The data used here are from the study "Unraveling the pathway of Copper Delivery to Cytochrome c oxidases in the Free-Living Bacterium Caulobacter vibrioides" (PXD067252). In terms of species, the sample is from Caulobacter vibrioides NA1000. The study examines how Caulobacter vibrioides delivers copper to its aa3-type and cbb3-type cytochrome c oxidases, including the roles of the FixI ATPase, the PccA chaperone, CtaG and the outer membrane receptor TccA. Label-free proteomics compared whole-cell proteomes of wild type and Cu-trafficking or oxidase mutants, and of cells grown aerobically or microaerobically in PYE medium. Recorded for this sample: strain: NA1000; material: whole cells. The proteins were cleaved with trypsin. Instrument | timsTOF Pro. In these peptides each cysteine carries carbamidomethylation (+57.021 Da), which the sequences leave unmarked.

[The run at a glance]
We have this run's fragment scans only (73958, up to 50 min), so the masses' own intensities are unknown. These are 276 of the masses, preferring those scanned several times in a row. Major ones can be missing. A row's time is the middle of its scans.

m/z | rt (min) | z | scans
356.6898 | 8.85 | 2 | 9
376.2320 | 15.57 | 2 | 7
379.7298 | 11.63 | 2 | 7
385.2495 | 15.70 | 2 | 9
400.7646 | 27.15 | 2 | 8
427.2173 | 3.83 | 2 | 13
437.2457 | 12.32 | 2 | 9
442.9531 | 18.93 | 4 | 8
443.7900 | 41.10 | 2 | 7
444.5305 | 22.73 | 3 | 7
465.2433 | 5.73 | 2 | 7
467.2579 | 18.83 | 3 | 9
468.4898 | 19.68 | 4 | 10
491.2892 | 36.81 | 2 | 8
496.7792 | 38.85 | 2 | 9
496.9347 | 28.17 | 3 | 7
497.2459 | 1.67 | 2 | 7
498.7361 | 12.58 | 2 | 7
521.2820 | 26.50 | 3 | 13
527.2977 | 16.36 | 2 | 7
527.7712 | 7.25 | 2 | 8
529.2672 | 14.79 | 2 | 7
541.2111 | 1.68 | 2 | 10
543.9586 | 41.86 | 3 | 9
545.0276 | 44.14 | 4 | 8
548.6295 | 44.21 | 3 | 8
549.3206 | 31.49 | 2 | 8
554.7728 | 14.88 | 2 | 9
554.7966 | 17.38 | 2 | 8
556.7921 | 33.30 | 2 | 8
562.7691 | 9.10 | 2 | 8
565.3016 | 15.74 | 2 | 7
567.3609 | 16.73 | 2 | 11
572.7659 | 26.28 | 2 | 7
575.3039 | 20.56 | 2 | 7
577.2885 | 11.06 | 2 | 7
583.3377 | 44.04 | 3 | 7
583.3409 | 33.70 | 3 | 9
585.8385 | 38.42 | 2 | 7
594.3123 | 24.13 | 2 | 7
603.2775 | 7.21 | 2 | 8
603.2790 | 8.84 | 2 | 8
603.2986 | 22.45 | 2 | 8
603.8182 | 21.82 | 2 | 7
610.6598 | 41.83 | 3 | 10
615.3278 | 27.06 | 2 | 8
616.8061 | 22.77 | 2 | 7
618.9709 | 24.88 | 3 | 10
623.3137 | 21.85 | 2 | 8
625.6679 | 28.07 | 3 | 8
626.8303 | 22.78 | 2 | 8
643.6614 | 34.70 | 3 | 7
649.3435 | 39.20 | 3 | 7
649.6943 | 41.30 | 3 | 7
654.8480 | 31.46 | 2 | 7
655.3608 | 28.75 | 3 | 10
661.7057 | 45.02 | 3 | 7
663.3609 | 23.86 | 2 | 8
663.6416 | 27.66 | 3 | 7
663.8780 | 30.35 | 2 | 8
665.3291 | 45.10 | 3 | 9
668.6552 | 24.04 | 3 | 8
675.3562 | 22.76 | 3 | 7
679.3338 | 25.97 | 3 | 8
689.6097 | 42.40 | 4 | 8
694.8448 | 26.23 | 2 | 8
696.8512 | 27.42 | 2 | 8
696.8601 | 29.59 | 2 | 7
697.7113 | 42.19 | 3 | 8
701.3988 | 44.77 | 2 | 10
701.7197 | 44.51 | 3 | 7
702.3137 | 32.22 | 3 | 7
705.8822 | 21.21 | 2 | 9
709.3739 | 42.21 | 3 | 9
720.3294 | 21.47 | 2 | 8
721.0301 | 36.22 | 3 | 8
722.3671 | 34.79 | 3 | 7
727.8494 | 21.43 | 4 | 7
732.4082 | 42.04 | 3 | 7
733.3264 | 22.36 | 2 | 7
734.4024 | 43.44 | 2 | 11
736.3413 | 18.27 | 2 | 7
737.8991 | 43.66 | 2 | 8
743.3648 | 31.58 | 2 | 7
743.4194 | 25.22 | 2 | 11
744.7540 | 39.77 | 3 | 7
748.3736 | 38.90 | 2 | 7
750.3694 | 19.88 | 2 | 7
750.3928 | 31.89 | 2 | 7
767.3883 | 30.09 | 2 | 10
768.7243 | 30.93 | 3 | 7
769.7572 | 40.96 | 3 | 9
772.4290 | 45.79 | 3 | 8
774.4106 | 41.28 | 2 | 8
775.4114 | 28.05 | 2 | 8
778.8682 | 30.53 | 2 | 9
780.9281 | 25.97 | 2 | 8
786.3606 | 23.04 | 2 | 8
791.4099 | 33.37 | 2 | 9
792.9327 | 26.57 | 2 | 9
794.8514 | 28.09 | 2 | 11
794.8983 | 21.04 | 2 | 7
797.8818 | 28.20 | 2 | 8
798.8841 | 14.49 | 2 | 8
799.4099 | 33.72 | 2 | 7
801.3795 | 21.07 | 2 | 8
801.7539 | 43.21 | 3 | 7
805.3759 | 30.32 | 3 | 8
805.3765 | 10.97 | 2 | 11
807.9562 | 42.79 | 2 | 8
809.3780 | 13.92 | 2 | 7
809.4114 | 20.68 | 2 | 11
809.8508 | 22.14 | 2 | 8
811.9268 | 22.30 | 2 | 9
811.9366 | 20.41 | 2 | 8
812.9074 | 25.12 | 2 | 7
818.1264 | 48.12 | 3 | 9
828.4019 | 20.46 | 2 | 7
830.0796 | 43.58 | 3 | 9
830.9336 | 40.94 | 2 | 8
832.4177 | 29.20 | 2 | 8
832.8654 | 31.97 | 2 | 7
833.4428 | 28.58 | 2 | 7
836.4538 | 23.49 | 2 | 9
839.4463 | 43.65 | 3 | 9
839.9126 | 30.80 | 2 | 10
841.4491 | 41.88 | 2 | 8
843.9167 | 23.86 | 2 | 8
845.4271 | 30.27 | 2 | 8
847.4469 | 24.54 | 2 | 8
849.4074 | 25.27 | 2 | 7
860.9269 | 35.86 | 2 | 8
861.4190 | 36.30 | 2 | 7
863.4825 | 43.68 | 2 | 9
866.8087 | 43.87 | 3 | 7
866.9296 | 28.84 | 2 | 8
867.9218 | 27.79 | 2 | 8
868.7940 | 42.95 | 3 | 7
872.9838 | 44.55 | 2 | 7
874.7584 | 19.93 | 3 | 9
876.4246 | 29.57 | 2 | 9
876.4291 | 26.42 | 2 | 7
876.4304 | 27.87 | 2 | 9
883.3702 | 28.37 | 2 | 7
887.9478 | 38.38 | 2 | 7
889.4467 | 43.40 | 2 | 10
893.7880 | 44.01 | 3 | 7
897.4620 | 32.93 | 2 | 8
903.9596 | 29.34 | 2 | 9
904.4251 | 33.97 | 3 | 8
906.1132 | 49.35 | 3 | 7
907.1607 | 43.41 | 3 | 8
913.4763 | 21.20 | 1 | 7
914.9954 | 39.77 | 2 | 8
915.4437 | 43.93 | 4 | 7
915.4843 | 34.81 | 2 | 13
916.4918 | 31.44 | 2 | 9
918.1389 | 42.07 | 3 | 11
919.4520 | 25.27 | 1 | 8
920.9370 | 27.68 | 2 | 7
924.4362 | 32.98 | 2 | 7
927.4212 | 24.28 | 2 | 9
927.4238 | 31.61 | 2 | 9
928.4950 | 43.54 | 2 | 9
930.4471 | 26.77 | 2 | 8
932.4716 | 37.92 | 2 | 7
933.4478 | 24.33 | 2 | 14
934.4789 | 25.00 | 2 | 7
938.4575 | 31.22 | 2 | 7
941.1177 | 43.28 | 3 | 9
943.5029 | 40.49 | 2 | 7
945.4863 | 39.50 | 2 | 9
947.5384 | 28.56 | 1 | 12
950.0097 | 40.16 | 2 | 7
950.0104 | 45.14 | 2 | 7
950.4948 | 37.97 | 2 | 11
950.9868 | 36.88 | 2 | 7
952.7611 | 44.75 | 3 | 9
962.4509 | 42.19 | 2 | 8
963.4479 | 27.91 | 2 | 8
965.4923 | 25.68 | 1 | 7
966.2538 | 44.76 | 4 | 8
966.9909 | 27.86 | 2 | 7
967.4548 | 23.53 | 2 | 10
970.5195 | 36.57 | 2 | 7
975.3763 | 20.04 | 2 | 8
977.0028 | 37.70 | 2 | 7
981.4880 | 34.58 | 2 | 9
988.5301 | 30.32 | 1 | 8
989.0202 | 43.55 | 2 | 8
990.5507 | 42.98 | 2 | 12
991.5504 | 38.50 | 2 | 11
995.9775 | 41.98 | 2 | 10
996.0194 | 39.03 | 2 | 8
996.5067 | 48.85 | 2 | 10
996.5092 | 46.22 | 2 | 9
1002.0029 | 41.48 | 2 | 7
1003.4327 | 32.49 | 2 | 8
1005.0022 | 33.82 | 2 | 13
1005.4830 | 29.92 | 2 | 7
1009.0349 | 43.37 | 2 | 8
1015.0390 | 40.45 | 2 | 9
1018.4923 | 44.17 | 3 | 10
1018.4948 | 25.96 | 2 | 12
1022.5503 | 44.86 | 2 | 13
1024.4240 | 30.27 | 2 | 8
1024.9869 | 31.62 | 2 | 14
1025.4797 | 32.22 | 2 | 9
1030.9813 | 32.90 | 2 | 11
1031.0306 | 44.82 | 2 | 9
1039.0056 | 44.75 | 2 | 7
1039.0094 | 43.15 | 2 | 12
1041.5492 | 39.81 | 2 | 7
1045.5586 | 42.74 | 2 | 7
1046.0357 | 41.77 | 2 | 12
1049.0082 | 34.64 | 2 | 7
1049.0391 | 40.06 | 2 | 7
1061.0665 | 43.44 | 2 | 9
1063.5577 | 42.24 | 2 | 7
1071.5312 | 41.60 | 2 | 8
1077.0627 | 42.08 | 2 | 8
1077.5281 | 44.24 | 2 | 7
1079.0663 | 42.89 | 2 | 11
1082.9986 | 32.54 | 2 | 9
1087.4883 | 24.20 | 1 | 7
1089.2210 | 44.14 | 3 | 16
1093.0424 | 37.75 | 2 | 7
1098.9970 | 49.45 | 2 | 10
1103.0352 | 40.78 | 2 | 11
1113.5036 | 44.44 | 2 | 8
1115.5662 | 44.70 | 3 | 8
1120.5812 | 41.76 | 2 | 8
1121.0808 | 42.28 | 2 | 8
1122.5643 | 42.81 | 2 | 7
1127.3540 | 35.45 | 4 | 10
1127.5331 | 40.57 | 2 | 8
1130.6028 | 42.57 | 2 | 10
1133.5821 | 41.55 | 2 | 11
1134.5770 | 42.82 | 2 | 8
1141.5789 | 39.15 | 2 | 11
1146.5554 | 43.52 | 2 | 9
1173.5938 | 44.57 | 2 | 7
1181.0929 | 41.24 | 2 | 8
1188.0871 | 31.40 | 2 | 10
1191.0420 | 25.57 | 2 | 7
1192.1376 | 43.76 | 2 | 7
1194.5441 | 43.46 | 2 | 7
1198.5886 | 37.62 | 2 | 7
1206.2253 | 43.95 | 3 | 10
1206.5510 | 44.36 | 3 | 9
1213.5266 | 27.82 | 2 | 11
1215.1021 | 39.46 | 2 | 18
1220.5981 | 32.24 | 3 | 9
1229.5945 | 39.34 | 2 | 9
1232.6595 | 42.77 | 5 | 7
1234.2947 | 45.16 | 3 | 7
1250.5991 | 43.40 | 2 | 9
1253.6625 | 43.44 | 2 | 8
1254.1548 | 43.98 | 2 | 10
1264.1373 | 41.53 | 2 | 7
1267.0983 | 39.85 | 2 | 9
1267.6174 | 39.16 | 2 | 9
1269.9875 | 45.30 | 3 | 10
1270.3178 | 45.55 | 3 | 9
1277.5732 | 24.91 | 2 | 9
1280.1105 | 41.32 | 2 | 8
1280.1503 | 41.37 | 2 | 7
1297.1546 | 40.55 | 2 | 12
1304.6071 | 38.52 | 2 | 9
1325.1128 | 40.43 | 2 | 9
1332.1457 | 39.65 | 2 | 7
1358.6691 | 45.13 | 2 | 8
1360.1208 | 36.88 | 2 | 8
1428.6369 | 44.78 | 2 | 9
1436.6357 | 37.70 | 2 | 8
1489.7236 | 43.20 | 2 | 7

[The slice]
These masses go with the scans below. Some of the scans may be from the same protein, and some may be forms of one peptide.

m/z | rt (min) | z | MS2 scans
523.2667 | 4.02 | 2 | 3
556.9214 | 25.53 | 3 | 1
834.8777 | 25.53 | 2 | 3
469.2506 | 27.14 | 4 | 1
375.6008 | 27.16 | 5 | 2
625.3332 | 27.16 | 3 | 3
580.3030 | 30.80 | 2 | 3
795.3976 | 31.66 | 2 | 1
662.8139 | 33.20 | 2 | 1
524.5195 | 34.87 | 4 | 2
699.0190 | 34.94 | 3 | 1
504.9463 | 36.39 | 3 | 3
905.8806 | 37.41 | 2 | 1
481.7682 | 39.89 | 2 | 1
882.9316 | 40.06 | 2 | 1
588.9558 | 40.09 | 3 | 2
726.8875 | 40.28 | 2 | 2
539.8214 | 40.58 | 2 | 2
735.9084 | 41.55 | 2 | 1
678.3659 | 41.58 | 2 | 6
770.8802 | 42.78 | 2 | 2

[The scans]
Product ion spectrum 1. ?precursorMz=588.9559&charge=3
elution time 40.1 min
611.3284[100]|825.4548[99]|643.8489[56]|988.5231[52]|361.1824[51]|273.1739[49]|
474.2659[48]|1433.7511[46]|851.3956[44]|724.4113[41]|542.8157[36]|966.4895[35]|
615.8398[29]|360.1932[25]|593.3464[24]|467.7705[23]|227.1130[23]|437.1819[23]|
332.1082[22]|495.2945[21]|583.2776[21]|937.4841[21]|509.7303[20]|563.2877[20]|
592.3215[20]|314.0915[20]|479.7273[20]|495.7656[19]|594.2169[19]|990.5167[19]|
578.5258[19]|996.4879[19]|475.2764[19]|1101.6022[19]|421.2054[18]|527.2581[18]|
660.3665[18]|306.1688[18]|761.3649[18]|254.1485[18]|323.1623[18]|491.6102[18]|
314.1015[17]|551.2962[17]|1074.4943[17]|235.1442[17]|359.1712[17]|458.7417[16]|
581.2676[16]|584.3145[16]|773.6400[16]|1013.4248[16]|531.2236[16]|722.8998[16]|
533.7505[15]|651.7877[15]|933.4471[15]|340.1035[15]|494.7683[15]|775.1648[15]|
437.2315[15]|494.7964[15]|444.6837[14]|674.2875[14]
Leading candidate: DTDFGGALYTLHLGER (confidence 0.99)
Protein: GNAT-family holdfast biogenesis protein HfsK (hfsK, A0A0H3CE47)
Interpreted peaks: 361.1824 y3; 474.2659 y4; 611.3284 y5; 306.1688 y5++; 724.4113 y6; 825.4548 y7; 988.5231 y8; 494.7683 y8++; 1101.6022 y9; 551.2962 y9++; 643.8489 y12++; 1433.7511 y13; 332.1082 b3; 314.1015 b3-H2O; 583.2776 parent-NH3+++

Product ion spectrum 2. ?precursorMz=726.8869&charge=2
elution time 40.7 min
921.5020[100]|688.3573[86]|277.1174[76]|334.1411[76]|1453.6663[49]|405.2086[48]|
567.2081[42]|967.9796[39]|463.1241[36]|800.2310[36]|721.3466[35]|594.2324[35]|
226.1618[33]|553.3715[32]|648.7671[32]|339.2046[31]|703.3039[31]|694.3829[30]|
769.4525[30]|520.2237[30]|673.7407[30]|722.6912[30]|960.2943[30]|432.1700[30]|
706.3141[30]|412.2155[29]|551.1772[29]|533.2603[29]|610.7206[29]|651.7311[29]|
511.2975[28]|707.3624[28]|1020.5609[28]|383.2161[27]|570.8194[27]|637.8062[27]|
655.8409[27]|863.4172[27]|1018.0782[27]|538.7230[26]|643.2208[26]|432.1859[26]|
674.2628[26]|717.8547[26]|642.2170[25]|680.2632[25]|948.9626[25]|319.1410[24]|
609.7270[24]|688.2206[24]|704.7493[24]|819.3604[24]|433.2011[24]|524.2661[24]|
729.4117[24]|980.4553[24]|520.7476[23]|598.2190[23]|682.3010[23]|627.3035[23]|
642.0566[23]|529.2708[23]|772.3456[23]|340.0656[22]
Leading candidate: FEGVVAGVVADYVK (confidence 0.90)
Protein: N-acetylglutamate synthase domain protein (CCNA_00191, A0A0H3C2Z8)
Interpreted peaks: 524.2661 y4; 694.3829 y6; 921.5020 y9; 1020.5609 y10; 277.1174 b2; 334.1411 b3; 433.2011 b4; 405.2086 a4

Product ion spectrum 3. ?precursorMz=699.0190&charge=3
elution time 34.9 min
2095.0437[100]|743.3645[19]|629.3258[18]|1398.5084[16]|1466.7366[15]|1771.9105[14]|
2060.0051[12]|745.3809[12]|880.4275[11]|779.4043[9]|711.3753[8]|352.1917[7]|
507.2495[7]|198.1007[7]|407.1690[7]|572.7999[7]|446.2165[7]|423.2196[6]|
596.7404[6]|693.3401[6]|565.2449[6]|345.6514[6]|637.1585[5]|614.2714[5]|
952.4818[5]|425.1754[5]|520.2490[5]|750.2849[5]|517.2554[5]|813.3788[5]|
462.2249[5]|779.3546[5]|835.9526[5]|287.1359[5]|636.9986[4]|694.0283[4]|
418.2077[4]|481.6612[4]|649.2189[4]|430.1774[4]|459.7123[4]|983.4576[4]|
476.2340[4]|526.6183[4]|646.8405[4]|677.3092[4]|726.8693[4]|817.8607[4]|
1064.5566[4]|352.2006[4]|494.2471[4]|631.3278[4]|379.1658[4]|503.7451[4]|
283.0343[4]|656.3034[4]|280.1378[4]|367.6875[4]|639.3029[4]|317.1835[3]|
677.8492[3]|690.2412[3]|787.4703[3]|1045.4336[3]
Leading candidate: GEHTIHGWLIAHNPDLER (confidence 0.99)
Protein: GNAT-family holdfast biogenesis protein HfsK (hfsK, A0A0H3CE47)
Interpreted peaks: 629.3258 y5; 743.3645 y6; 880.4275 y7; 476.2340 y8++; 1064.5566 y9; 779.4043 y13++; 835.9526 y14++; 1771.9105 y15; 636.9986 y16+++; 425.1754 b4; 459.7123 b8++; 572.7999 b10++; 1466.7366 b13; 287.1359 y2-NH3; 407.1690 b4-H2O; 520.2490 b5-H2O; 507.2495 b9-H2O++; 693.3401 parent-NH3+++; 2095.0437 parent; 352.2006 int(HTI)

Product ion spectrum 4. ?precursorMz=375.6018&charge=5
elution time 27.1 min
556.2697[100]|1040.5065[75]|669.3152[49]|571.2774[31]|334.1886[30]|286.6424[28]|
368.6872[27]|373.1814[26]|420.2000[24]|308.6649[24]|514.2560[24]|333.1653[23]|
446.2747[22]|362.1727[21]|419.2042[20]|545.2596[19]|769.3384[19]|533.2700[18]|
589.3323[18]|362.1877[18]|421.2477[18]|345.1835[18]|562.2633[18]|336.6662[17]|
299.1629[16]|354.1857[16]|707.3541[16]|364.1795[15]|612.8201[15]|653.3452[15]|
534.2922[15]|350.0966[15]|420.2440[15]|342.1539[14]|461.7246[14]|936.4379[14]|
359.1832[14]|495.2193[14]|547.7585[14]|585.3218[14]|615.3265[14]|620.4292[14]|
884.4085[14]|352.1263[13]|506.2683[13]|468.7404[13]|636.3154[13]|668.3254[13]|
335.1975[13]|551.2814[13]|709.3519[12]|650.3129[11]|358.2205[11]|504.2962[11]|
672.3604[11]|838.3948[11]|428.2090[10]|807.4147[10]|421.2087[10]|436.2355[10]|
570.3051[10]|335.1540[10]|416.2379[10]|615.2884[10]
Leading candidate: QLHGLTIASERPGHAMR (confidence 0.90)
Protein: aldehyde dehydrogenase (NAD(+)) (CCNA_01274, A0A0H3C7Q9)
Interpreted peaks: 514.2560 y4; 571.2774 y5; 668.3254 y6; 1040.5065 y9; 556.2697 y10++; 612.8201 y11++; 436.2355 b4; 359.1832 y3-H2O; 807.4147 y7-NH3; 936.4379 y8-NH3; 547.7585 y10-NH3++; 362.1877 b3-NH3; 419.2042 b4-NH3; 672.3604 b13-NH3++; 373.1814 int(SER)

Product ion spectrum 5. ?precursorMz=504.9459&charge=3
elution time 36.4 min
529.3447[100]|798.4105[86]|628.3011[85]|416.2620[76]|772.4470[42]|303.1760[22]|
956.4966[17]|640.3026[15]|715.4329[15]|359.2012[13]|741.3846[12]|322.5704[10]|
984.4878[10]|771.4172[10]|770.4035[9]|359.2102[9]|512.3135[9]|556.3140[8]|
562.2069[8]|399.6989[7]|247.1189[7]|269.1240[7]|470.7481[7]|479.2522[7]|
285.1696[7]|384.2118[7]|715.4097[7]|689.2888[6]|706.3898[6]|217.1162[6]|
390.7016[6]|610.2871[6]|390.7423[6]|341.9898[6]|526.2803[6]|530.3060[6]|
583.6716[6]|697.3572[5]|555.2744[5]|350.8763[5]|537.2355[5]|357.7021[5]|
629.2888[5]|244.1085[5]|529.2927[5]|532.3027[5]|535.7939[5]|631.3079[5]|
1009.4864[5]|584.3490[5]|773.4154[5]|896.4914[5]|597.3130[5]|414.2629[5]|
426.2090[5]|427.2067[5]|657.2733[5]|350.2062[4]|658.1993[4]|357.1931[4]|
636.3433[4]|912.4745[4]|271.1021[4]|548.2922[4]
Leading candidate: TTRPGDLGWIIQR (confidence 0.99)
Protein: N-acetylglutamate synthase domain protein (CCNA_00191, A0A0H3C2Z8)
Interpreted peaks: 303.1760 y2; 416.2620 y3; 529.3447 y4; 715.4329 y5; 772.4470 y6; 529.2927 y9++; 706.3898 y12++; 359.2012 b3; 628.3011 b6; 741.3846 b7; 798.4105 b8; 984.4878 b9; 512.3135 y4-NH3; 610.2871 b6-H2O; 390.7016 b8-H2O++; 597.3130 b11-NH3++; 956.4966 a9; 244.1085 int(GW); 357.1931 int(LGW); 426.2090 int(RPGD)

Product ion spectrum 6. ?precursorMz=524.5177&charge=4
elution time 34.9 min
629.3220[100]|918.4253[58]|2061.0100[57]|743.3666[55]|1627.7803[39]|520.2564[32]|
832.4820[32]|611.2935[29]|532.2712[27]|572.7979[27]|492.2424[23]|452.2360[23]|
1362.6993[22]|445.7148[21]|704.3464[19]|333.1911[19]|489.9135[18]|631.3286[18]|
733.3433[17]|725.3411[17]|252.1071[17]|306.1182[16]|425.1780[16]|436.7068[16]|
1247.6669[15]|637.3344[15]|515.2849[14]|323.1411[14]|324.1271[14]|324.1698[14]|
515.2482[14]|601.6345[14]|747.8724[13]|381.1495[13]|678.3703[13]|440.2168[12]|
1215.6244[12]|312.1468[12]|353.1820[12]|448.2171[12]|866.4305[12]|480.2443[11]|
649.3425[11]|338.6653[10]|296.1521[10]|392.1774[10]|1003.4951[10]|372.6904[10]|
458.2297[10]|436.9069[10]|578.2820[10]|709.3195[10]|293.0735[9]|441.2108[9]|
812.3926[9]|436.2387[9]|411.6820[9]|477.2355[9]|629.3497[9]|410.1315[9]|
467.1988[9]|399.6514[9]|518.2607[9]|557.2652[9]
The same neutral mass as scan 3, in a different charge state and at about the same time. Shared peaks include that scan's b4, b10++, y5 and y6.
Leading candidate: GEHTIHGWLIAHNPDLER (confidence 0.90)
Protein: GNAT-family holdfast biogenesis protein HfsK (hfsK, A0A0H3CE47)
Interpreted peaks: 532.2712 y4; 629.3220 y5; 743.3666 y6; 324.1271 b3; 425.1780 b4; 918.4253 b8; 572.7979 b10++; 1215.6244 b11; 515.2482 y4-NH3; 306.1182 b3-H2O; 520.2564 parent-NH3++++

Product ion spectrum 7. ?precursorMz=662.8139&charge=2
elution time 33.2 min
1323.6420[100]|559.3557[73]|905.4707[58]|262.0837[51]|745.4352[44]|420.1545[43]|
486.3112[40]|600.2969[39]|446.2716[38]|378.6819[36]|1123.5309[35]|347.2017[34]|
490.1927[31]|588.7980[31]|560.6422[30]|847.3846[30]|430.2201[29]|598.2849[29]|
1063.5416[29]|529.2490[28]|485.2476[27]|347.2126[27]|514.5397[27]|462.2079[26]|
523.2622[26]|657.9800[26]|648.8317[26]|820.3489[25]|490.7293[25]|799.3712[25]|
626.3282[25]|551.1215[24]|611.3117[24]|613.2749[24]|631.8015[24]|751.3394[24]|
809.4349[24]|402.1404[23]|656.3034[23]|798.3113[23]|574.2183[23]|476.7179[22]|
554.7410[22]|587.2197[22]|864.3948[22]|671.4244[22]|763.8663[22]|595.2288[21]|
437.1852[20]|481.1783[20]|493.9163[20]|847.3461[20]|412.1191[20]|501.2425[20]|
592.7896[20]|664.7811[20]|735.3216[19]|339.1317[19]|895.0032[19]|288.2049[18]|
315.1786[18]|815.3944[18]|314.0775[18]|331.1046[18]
Leading candidate: M(+15.99)NSACWLVTAR (confidence 0.99)
Protein: Methyltransferase (CCNA_03610, A0A0H3CDJ7)
Interpreted peaks: 347.2017 y3; 446.2716 y4; 559.3557 y5; 745.4352 y6; 905.4707 y7; 1063.5416 y9; 262.0837 b2; 420.1545 b4; 523.2622 y9-H2O++; 331.1046 b3-H2O; 402.1404 b4-H2O

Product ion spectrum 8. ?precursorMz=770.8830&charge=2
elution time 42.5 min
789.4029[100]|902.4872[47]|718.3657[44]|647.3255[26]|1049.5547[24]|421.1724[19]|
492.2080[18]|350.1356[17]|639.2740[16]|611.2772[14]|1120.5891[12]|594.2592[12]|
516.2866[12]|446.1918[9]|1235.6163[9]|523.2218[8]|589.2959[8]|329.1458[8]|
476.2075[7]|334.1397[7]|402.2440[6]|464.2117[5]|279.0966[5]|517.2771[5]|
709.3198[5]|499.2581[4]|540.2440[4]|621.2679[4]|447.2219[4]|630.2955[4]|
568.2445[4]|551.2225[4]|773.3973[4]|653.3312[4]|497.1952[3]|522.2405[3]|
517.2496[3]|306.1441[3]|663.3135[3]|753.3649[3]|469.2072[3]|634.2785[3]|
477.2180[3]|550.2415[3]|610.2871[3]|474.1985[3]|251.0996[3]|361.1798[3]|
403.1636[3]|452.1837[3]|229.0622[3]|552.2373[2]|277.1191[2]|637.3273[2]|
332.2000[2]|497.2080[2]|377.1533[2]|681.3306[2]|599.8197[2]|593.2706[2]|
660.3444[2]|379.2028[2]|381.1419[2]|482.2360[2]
Leading candidate: AAYDAFIAAMNQVR (confidence 0.99)
Protein: aldehyde dehydrogenase (NAD(+)) (CCNA_01274, A0A0H3C7Q9)
Interpreted peaks: 402.2440 y3; 516.2866 y4; 647.3255 y5; 718.3657 y6; 789.4029 y7; 902.4872 y8; 1049.5547 y9; 1120.5891 y10; 1235.6163 y11; 306.1441 b3; 421.1724 b4; 492.2080 b5; 639.2740 b6; 499.2581 y4-NH3; 630.2955 y5-NH3; 403.1636 b4-H2O; 474.1985 b5-H2O; 621.2679 b6-H2O; 464.2117 a5; 611.2772 a6; 251.0996 int(YD-CO); 279.0966 int(YD); 334.1397 int(DAF); 350.1356 int(AYD); 447.2219 int(DAFI)

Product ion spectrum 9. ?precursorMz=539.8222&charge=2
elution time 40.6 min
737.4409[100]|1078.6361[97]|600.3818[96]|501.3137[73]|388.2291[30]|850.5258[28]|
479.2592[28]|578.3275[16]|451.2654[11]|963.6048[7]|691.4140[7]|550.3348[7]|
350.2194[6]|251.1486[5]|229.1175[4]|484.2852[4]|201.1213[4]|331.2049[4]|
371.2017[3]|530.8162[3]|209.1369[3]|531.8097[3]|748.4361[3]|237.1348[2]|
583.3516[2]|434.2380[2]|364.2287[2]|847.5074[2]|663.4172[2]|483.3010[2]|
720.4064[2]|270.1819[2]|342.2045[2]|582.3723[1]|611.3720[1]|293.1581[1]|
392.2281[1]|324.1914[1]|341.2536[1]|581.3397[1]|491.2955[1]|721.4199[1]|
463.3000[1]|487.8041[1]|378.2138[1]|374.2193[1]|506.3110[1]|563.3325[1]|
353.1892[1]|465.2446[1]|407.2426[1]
Leading candidate: DLLHVLGVGR (confidence 0.99)
Protein: GNAT-family holdfast biogenesis protein HfsK (hfsK, A0A0H3CE47)
Interpreted peaks: 331.2049 y3; 388.2291 y4; 501.3137 y5; 600.3818 y6; 737.4409 y7; 850.5258 y8; 963.6048 y9; 229.1175 b2; 342.2045 b3; 479.2592 b4; 578.3275 b5; 691.4140 b6; 748.4361 b7; 847.5074 b8; 371.2017 y4-NH3; 484.2852 y5-NH3; 583.3516 y6-NH3; 720.4064 y7-NH3; 324.1914 b3-H2O; 201.1213 a2; 451.2654 a4; 550.3348 a5; 663.4172 a6; 530.8162 parent-H2O++; 1078.6361 parent; 237.1348 int(HV); 251.1486 int(LH); 270.1819 int(VLG); 350.2194 int(LHV); 407.2426 int(HVLG); 463.3000 int(LLHV)

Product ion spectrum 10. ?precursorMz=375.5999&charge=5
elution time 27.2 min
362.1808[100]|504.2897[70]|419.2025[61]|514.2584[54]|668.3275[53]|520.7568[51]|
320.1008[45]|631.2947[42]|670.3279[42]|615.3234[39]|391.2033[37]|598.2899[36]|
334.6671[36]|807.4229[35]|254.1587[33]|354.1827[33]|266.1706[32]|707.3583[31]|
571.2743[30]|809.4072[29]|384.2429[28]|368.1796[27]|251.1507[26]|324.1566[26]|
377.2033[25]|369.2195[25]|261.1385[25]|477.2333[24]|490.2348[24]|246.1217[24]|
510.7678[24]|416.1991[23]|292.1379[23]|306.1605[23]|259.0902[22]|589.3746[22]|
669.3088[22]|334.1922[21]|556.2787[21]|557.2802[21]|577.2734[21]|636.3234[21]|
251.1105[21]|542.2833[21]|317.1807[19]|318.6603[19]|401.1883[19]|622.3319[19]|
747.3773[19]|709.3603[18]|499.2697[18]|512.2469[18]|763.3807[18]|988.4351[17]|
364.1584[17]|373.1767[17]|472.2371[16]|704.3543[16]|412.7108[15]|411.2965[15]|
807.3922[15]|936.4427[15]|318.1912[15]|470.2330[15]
Same precursor as scan 4 and at about the same time. Recurring here: scan 4's y4, y5, y6 and y10++.
Leading candidate: QLHGLTIASERPGHAMR (confidence 0.99)
Protein: aldehyde dehydrogenase (NAD(+)) (CCNA_01274, A0A0H3C7Q9)
Interpreted peaks: 306.1605 y2; 377.2033 y3; 514.2584 y4; 571.2743 y5; 668.3275 y6; 334.6671 y6++; 412.7108 y7++; 477.2333 y8++; 520.7568 y9++; 556.2787 y10++; 499.2697 y14+++; 807.3922 y7-NH3; 936.4427 y8-NH3; 512.2469 y9-NH3++; 362.1808 b3-NH3; 419.2025 b4-NH3; 292.1379 int(PGH); 470.2330 int(SERP)

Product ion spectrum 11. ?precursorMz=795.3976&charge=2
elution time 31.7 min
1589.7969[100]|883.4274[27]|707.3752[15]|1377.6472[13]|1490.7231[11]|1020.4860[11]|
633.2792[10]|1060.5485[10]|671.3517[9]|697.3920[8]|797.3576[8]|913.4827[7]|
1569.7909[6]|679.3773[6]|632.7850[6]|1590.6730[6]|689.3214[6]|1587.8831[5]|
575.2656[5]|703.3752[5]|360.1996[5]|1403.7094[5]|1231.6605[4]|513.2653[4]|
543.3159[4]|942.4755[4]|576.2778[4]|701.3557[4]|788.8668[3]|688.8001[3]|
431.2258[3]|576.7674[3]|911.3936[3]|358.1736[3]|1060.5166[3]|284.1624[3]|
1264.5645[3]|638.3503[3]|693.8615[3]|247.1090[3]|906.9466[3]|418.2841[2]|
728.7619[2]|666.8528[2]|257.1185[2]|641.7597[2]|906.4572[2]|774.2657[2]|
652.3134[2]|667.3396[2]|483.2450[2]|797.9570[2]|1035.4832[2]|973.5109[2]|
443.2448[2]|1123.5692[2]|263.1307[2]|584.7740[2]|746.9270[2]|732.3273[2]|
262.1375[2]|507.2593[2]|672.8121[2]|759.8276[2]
Leading candidate: VLIDEHPDAYYVR (confidence 0.99)
Protein: aldehyde dehydrogenase (NAD(+)) (CCNA_01274, A0A0H3C7Q9)
Interpreted peaks: 671.3517 y5; 883.4274 y7; 1020.4860 y8; 575.2656 y9++; 1264.5645 y10; 632.7850 y10++; 1377.6472 y11; 689.3214 y11++; 1490.7231 y12; 707.3752 b6; 679.3773 a6; 1589.7969 parent

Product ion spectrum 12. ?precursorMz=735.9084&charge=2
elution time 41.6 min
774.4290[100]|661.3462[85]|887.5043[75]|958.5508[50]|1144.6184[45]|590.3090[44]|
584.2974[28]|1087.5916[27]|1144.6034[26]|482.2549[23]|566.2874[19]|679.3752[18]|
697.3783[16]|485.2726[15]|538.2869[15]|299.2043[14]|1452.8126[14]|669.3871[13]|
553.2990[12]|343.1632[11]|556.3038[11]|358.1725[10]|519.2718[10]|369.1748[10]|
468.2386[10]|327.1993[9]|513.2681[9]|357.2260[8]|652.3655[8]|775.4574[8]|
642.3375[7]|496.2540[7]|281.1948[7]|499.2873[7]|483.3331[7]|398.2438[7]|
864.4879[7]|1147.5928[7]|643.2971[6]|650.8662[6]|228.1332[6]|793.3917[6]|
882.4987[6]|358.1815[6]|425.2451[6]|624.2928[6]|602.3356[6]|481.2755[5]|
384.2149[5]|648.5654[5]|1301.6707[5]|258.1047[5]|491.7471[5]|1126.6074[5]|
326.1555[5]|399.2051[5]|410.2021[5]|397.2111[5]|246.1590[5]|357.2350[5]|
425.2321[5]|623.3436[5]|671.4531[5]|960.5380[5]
Leading candidate: GLGVGEALIAACIAR (confidence 0.99)
Protein: N-acetylglutamate synthase domain protein (CCNA_00191, A0A0H3C2Z8)
Interpreted peaks: 246.1590 y2; 519.2718 y4; 590.3090 y5; 661.3462 y6; 774.4290 y7; 887.5043 y8; 958.5508 y9; 1087.5916 y10; 1144.6184 y11; 650.8662 y13++; 228.1332 b3; 327.1993 b4; 513.2681 b6; 584.2974 b7; 697.3783 b8; 1126.6074 y11-H2O; 642.3375 y13-NH3++; 566.2874 b7-H2O; 679.3752 b8-H2O; 485.2726 a6; 343.1632 int(GVGE)

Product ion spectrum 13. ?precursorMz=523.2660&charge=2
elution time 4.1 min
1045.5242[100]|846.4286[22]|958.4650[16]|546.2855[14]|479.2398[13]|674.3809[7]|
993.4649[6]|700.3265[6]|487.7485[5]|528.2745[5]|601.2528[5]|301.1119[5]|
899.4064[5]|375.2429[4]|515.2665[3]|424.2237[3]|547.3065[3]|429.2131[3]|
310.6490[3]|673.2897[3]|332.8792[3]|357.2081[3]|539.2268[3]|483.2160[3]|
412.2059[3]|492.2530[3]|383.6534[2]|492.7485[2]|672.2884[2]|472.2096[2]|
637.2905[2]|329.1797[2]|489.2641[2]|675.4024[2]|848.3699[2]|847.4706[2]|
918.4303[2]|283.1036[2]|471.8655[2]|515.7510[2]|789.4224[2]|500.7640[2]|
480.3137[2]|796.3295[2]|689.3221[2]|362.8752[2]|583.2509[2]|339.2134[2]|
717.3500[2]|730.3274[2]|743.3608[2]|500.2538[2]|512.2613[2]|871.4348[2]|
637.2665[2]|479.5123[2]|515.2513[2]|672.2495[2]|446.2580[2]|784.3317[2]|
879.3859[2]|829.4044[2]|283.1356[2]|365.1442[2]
Leading candidate: AQGDKGDQVK (confidence 0.99)
Protein: GNAT-family holdfast biogenesis protein HfsK (hfsK, A0A0H3CE47)
Interpreted peaks: 489.2641 y4; 546.2855 y5; 674.3809 y6; 789.4224 y7; 846.4286 y8; 487.7485 y9++; 500.2538 b5; 672.2884 b7; 899.4064 b9; 357.2081 y3-NH3; 528.2745 y5-H2O; 329.1797 y6-NH3++; 829.4044 y8-NH3; 479.2398 y9-NH3++; 483.2160 b5-NH3; 1045.5242 parent; 301.1119 int(QGD)

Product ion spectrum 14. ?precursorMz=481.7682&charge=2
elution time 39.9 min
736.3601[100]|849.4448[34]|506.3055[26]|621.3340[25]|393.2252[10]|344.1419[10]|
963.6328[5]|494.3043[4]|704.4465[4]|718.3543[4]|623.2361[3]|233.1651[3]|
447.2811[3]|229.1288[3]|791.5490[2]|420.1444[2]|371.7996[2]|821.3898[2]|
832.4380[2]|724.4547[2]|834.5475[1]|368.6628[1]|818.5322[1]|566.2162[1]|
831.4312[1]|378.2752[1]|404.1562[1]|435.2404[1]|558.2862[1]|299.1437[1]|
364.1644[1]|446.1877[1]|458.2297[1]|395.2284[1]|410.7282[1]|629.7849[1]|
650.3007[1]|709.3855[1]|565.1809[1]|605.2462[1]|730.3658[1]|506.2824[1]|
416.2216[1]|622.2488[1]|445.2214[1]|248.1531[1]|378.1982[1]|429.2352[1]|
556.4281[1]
Leading candidate: LLDDLFAR (confidence 0.99)
Protein: GNAT-family holdfast biogenesis protein HfsK (hfsK, A0A0H3CE47)
Interpreted peaks: 393.2252 y3; 506.3055 y4; 621.3340 y5; 736.3601 y6; 849.4448 y7; 229.1288 y2-NH3; 718.3543 y6-H2O; 831.4312 y7-H2O; 416.2216 y7-H2O++; 344.1419 int(LDD)

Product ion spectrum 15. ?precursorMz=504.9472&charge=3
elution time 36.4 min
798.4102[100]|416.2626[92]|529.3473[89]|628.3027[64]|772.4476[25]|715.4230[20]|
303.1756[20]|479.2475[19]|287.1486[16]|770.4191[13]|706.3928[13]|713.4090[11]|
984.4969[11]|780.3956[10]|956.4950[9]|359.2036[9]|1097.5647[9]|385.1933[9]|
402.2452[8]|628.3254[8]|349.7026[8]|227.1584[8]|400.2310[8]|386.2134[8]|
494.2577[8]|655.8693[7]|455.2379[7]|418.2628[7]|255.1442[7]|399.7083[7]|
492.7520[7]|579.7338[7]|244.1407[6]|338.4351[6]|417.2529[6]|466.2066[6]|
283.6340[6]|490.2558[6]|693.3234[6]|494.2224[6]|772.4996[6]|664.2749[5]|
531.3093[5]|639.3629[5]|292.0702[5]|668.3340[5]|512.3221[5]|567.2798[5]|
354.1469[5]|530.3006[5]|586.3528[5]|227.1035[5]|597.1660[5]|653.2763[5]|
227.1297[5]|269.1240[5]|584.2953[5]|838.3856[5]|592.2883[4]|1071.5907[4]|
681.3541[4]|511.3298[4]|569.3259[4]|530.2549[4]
Same precursor as scan 5 and at about the same time. Recurring here: that scan's b8, b9, y2, y3, y4, y5, y6 and y12++.
Leading candidate: TTRPGDLGWIIQR (confidence 0.99)
Protein: N-acetylglutamate synthase domain protein (CCNA_00191, A0A0H3C2Z8)
Interpreted peaks: 303.1756 y2; 416.2626 y3; 529.3473 y4; 715.4230 y5; 772.4476 y6; 655.8693 y11++; 706.3928 y12++; 359.2036 b3; 628.3027 b6; 798.4102 b8; 399.7083 b8++; 984.4969 b9; 492.7520 b9++; 1097.5647 b10; 512.3221 y4-NH3; 349.7026 y5-NH3++; 780.3956 b8-H2O; 770.4191 a8; 956.4950 a9

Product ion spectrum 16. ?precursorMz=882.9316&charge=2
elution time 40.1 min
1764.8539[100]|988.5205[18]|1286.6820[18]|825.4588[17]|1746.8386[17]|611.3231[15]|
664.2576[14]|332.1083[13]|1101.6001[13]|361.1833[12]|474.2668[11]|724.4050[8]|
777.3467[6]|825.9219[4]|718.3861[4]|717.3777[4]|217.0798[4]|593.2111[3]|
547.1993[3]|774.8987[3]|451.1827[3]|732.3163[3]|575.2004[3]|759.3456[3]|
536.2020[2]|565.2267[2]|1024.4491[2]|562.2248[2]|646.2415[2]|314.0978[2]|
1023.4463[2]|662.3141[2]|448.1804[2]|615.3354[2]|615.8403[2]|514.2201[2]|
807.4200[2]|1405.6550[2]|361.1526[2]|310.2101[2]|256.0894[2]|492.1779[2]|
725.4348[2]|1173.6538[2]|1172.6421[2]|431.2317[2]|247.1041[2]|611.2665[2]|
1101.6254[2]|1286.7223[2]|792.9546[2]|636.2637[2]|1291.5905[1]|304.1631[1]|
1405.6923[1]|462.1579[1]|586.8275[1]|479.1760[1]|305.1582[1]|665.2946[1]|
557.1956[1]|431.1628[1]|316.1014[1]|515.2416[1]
Same neutral mass as scan 1, in a different charge state and at about the same time. Shared peaks include that scan's b3, y3, y4, y5, y6, y7, y8 and y9.
Leading candidate: DTDFGGALYTLHLGER (confidence 0.99)
Protein: GNAT-family holdfast biogenesis protein HfsK (hfsK, A0A0H3CE47)
Interpreted peaks: 304.1631 y2; 361.1833 y3; 474.2668 y4; 611.3231 y5; 724.4050 y6; 825.4588 y7; 988.5205 y8; 1101.6001 y9; 1172.6421 y10; 586.8275 y10++; 615.3354 y11++; 1286.6820 y12; 717.3777 y13++; 774.8987 y14++; 217.0798 b2; 332.1083 b3; 479.1760 b4; 536.2020 b5; 593.2111 b6; 664.2576 b7; 777.3467 b8; 1291.5905 b12; 314.0978 b3-H2O; 575.2004 b6-H2O; 646.2415 b7-H2O; 759.3456 b8-H2O; 1023.4463 b10-H2O; 451.1827 a4; 565.2267 a6; 636.2637 a7; 1764.8539 parent; 615.8403 y11++ isotope; 1024.4491 b10-H2O isotope; 1173.6538 y10 isotope

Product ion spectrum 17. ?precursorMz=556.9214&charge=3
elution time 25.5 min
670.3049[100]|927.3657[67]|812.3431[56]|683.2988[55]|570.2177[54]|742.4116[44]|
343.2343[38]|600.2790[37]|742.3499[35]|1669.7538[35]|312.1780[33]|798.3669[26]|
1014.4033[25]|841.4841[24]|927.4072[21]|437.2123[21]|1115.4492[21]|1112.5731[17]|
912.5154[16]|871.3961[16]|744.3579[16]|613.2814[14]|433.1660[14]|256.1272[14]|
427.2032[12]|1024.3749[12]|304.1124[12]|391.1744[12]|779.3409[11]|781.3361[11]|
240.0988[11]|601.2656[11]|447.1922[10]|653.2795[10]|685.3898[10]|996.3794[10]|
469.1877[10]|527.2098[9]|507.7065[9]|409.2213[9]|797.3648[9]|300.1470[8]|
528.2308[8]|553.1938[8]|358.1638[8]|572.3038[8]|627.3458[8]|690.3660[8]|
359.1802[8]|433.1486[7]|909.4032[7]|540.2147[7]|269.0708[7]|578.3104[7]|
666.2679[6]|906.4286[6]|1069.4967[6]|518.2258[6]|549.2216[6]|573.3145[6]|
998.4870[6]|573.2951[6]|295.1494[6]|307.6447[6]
Leading candidate: HGELYAAEQGWDHR (confidence 0.99)
Protein: N-acetylglutamate synthase domain protein (CCNA_00191, A0A0H3C2Z8)
Interpreted peaks: 312.1780 y2; 427.2032 y3; 613.2814 y4; 670.3049 y5; 798.3669 y6; 927.4072 y7; 1069.4967 y9; 437.2123 b4; 600.2790 b5; 742.3499 b7; 871.3961 b8; 295.1494 y2-NH3; 653.2795 y5-NH3; 781.3361 y6-NH3; 391.1744 y6-NH3++; 909.4032 y7-H2O; 409.2213 a4

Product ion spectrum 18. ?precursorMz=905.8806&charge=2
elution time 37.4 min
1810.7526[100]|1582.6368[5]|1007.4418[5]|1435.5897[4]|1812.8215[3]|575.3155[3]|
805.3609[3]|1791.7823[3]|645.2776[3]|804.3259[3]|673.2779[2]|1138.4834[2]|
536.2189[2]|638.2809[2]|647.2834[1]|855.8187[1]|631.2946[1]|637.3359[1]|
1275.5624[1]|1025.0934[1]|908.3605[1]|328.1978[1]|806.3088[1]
Leading candidate: IDFCHMMADDETLGR (confidence 0.99)
Protein: GNAT-family holdfast biogenesis protein HfsK (hfsK, A0A0H3CE47)
Interpreted peaks: 575.3155 y5; 805.3609 y7; 1007.4418 y9; 1138.4834 y10; 1275.5624 y11; 638.2809 y11++; 1435.5897 y12; 1582.6368 y13; 536.2189 b4; 673.2779 b5; 804.3259 b6; 328.1978 y3-NH3; 1810.7526 parent

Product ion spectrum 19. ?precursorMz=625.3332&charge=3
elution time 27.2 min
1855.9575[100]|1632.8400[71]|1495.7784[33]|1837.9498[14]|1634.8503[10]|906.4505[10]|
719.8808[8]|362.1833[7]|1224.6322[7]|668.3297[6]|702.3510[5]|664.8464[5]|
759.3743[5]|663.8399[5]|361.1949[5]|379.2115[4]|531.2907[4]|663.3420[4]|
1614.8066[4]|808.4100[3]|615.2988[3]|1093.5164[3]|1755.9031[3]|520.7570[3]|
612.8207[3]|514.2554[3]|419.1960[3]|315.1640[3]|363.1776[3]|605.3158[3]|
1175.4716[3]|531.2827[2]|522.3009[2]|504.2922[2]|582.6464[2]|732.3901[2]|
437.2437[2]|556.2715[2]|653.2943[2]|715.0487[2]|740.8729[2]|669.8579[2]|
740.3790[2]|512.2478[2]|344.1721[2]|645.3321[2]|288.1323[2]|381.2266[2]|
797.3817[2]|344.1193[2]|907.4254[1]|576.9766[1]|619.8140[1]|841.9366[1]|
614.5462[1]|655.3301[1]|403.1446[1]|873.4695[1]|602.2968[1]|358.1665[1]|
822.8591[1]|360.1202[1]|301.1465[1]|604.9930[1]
The same neutral mass as scan 4, in a different charge state and at about the same time. Recurring here: scan 4's y4, y6, y10++ and y11++.
Leading candidate: QLHGLTIASERPGHAMR (confidence 0.99)
Protein: aldehyde dehydrogenase (NAD(+)) (CCNA_01274, A0A0H3C7Q9)
Interpreted peaks: 514.2554 y4; 668.3297 y6; 520.7570 y9++; 556.2715 y10++; 1224.6322 y11; 612.8207 y11++; 663.3420 y12++; 719.8808 y13++; 1495.7784 y14; 1632.8400 y15; 873.4695 y16++; 582.6464 y16+++; 379.2115 b3; 512.2478 y9-NH3++; 1093.5164 y10-H2O; 1614.8066 y15-H2O; 808.4100 y15-NH3++; 361.1949 b3-H2O; 362.1833 b3-NH3; 419.1960 b4-NH3; 841.9366 b16-NH3++; 363.1776 int(PGHA); 663.8399 y12++ isotope

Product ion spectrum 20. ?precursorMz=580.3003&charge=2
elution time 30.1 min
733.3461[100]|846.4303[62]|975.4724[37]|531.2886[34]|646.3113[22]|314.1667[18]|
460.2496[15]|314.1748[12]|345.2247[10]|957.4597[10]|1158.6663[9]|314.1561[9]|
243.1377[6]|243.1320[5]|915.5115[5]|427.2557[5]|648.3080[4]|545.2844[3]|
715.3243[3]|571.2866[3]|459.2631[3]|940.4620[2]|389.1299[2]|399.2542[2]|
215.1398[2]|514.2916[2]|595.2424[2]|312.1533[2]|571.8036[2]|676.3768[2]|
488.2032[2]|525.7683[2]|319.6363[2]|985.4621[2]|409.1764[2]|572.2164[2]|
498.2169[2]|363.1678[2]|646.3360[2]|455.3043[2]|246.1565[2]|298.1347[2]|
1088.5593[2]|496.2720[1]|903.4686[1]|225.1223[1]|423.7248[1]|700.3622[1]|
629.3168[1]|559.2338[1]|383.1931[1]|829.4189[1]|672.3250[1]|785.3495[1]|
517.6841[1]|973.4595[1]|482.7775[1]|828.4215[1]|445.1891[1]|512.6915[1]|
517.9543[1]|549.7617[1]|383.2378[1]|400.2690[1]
Leading candidate: ALELSDADVAR (confidence 0.99)
Protein: GNAT-family holdfast biogenesis protein HfsK (hfsK, A0A0H3CE47)
Interpreted peaks: 246.1565 y2; 345.2247 y3; 460.2496 y4; 531.2886 y5; 646.3113 y6; 733.3461 y7; 846.4303 y8; 423.7248 y8++; 975.4724 y9; 1088.5593 y10; 314.1748 b3; 427.2557 b4; 514.2916 b5; 629.3168 b6; 700.3622 b7; 715.3243 y7-H2O; 828.4215 y8-H2O; 829.4189 y8-NH3; 957.4597 y9-H2O; 496.2720 b5-H2O; 571.2866 parent-H2O++; 215.1398 int(LE-CO); 225.1223 int(LE-H2O); 243.1320 int(LE); 389.1299 int(SDAD)

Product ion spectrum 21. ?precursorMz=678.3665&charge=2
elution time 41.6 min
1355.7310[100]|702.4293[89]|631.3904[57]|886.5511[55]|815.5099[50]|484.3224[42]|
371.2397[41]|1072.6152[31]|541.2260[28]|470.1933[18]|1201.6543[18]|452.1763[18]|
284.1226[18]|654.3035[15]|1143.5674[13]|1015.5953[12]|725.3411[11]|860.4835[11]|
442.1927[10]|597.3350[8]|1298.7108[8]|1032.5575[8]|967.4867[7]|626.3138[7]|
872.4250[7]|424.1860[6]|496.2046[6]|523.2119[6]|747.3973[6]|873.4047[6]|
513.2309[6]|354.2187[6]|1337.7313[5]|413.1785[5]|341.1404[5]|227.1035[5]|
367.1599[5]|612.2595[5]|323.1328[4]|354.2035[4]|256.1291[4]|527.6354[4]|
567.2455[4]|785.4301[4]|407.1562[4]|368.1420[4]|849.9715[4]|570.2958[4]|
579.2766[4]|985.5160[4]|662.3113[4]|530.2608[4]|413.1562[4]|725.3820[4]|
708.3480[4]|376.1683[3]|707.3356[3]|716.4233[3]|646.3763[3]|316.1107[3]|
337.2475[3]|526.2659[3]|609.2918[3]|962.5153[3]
Leading candidate: GPEGEALAFLPVR (confidence 0.99)
Protein: GNAT-family holdfast biogenesis protein HfsK (hfsK, A0A0H3CE47)
Interpreted peaks: 371.2397 y3; 484.3224 y4; 631.3904 y5; 702.4293 y6; 815.5099 y7; 886.5511 y8; 1015.5953 y9; 1072.6152 y10; 1201.6543 y11; 1298.7108 y12; 284.1226 b3; 341.1404 b4; 470.1933 b5; 541.2260 b6; 654.3035 b7; 725.3411 b8; 872.4250 b9; 354.2187 y3-NH3; 323.1328 b4-H2O; 452.1763 b5-H2O; 523.2119 b6-H2O; 707.3356 b8-H2O; 967.4867 b10-H2O; 256.1291 a3; 442.1927 a5; 513.2309 a6; 626.3138 a7; 1355.7310 parent; 227.1035 int(PE)

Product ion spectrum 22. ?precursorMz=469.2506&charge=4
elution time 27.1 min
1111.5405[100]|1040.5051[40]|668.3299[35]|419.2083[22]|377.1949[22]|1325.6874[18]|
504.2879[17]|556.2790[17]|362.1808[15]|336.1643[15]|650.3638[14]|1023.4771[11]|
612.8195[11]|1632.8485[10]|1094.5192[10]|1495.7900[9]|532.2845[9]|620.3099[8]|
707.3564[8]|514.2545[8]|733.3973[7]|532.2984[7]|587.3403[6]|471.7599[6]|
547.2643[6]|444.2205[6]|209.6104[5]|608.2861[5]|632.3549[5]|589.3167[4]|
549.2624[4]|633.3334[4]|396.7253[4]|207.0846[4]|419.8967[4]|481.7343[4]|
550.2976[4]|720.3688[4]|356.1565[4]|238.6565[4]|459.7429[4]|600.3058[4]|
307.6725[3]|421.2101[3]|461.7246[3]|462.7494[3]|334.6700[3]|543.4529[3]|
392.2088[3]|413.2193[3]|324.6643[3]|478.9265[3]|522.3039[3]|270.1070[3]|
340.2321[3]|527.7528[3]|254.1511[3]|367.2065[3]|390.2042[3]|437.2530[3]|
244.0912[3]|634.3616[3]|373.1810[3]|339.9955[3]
Same neutral mass as scan 4, in a different charge state and at about the same time. Recurring here: that scan's y4, y6, y9, y10++ and y11++.
Leading candidate: QLHGLTIASERPGHAMR (confidence 0.99)
Protein: aldehyde dehydrogenase (NAD(+)) (CCNA_01274, A0A0H3C7Q9)
Interpreted peaks: 377.1949 y3; 514.2545 y4; 668.3299 y6; 334.6700 y6++; 1040.5051 y9; 1111.5405 y10; 556.2790 y10++; 612.8195 y11++; 1325.6874 y12; 1495.7900 y14; 1632.8485 y15; 650.3638 b6; 1023.4771 y9-NH3; 1094.5192 y10-NH3; 547.2643 y10-H2O++; 362.1808 b3-NH3; 419.2083 b4-NH3; 209.6104 b4-H2O++; 532.2845 b5-NH3; 632.3549 b6-H2O; 633.3334 b6-NH3; 444.2205 int(ASER)

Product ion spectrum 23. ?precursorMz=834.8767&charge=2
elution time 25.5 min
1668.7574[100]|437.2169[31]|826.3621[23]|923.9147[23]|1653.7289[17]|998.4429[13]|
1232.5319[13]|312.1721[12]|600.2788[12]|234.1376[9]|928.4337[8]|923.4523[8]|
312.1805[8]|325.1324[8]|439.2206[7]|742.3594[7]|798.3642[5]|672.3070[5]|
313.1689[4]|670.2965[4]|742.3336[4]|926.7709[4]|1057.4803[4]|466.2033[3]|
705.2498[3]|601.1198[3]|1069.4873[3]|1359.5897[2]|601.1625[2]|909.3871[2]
The same neutral mass as scan 17, in a different charge state and at about the same time. Recurring here: that scan's b4, b5, b7, y2, y5, y6 and y9.
Leading candidate: HGELYAAEQGWDHR (confidence 0.99)
Protein: N-acetylglutamate synthase domain protein (CCNA_00191, A0A0H3C2Z8)
Interpreted peaks: 312.1805 y2; 670.2965 y5; 798.3642 y6; 998.4429 y8; 1069.4873 y9; 1232.5319 y10; 437.2169 b4; 600.2788 b5; 742.3594 b7; 909.3871 y7-H2O; 826.3621 parent-NH3++; 1668.7574 parent

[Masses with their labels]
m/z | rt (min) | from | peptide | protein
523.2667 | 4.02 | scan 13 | AQGDKGDQVK | hfsK
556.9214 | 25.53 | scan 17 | HGELYAAEQGWDHR | N-acetylglutamate synthase domain protein (A0A0H3C2Z8)
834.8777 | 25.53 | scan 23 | HGELYAAEQGWDHR | N-acetylglutamate synthase domain protein (A0A0H3C2Z8)
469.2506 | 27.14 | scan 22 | QLHGLTIASERPGHAMR | aldehyde dehydrogenase (NAD(+)) (A0A0H3C7Q9)
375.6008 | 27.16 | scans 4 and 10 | QLHGLTIASERPGHAMR | aldehyde dehydrogenase (NAD(+)) (A0A0H3C7Q9)
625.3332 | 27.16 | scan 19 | QLHGLTIASERPGHAMR | aldehyde dehydrogenase (NAD(+)) (A0A0H3C7Q9)
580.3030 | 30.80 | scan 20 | ALELSDADVAR | hfsK
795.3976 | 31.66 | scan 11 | VLIDEHPDAYYVR | aldehyde dehydrogenase (NAD(+)) (A0A0H3C7Q9)
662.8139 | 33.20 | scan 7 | M(+15.99)NSACWLVTAR | Methyltransferase (A0A0H3CDJ7)
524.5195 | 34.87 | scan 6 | GEHTIHGWLIAHNPDLER | hfsK
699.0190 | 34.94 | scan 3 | GEHTIHGWLIAHNPDLER | hfsK
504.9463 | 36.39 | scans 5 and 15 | TTRPGDLGWIIQR | N-acetylglutamate synthase domain protein (A0A0H3C2Z8)
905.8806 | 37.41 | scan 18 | IDFCHMMADDETLGR | hfsK
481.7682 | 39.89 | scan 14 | LLDDLFAR | hfsK
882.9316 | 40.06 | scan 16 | DTDFGGALYTLHLGER | hfsK
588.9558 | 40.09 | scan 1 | DTDFGGALYTLHLGER | hfsK
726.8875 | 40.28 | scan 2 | FEGVVAGVVADYVK | N-acetylglutamate synthase domain protein (A0A0H3C2Z8)
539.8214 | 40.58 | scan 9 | DLLHVLGVGR | hfsK
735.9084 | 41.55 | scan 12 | GLGVGEALIAACIAR | N-acetylglutamate synthase domain protein (A0A0H3C2Z8)
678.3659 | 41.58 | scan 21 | GPEGEALAFLPVR | hfsK
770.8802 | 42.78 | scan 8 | AAYDAFIAAMNQVR | aldehyde dehydrogenase (NAD(+)) (A0A0H3C7Q9)

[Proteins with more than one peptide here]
- Scans 1, 3, 6, 9, 13, 14, 16, 18, 20 and 21: 8 peptides of GNAT-family holdfast biogenesis protein HfsK (hfsK, A0A0H3CE47). These scans cover residues 8-18, 45-54, 60-72, 103-127, 216-223, 225-240 and 250-267 of its 361 residues.
- Scans 2, 5, 12, 15, 17 and 23: 4 peptides of N-acetylglutamate synthase domain protein (CCNA_00191, A0A0H3C2Z8). These scans cover residues 6-46 and 91-105 of its 158 residues.
- Scans 4, 8, 10, 11, 19 and 22: 3 peptides of aldehyde dehydrogenase (NAD(+)) (CCNA_01274, A0A0H3C7Q9). These scans cover residues 127-143, 341-354 and 366-378 of its 507 residues.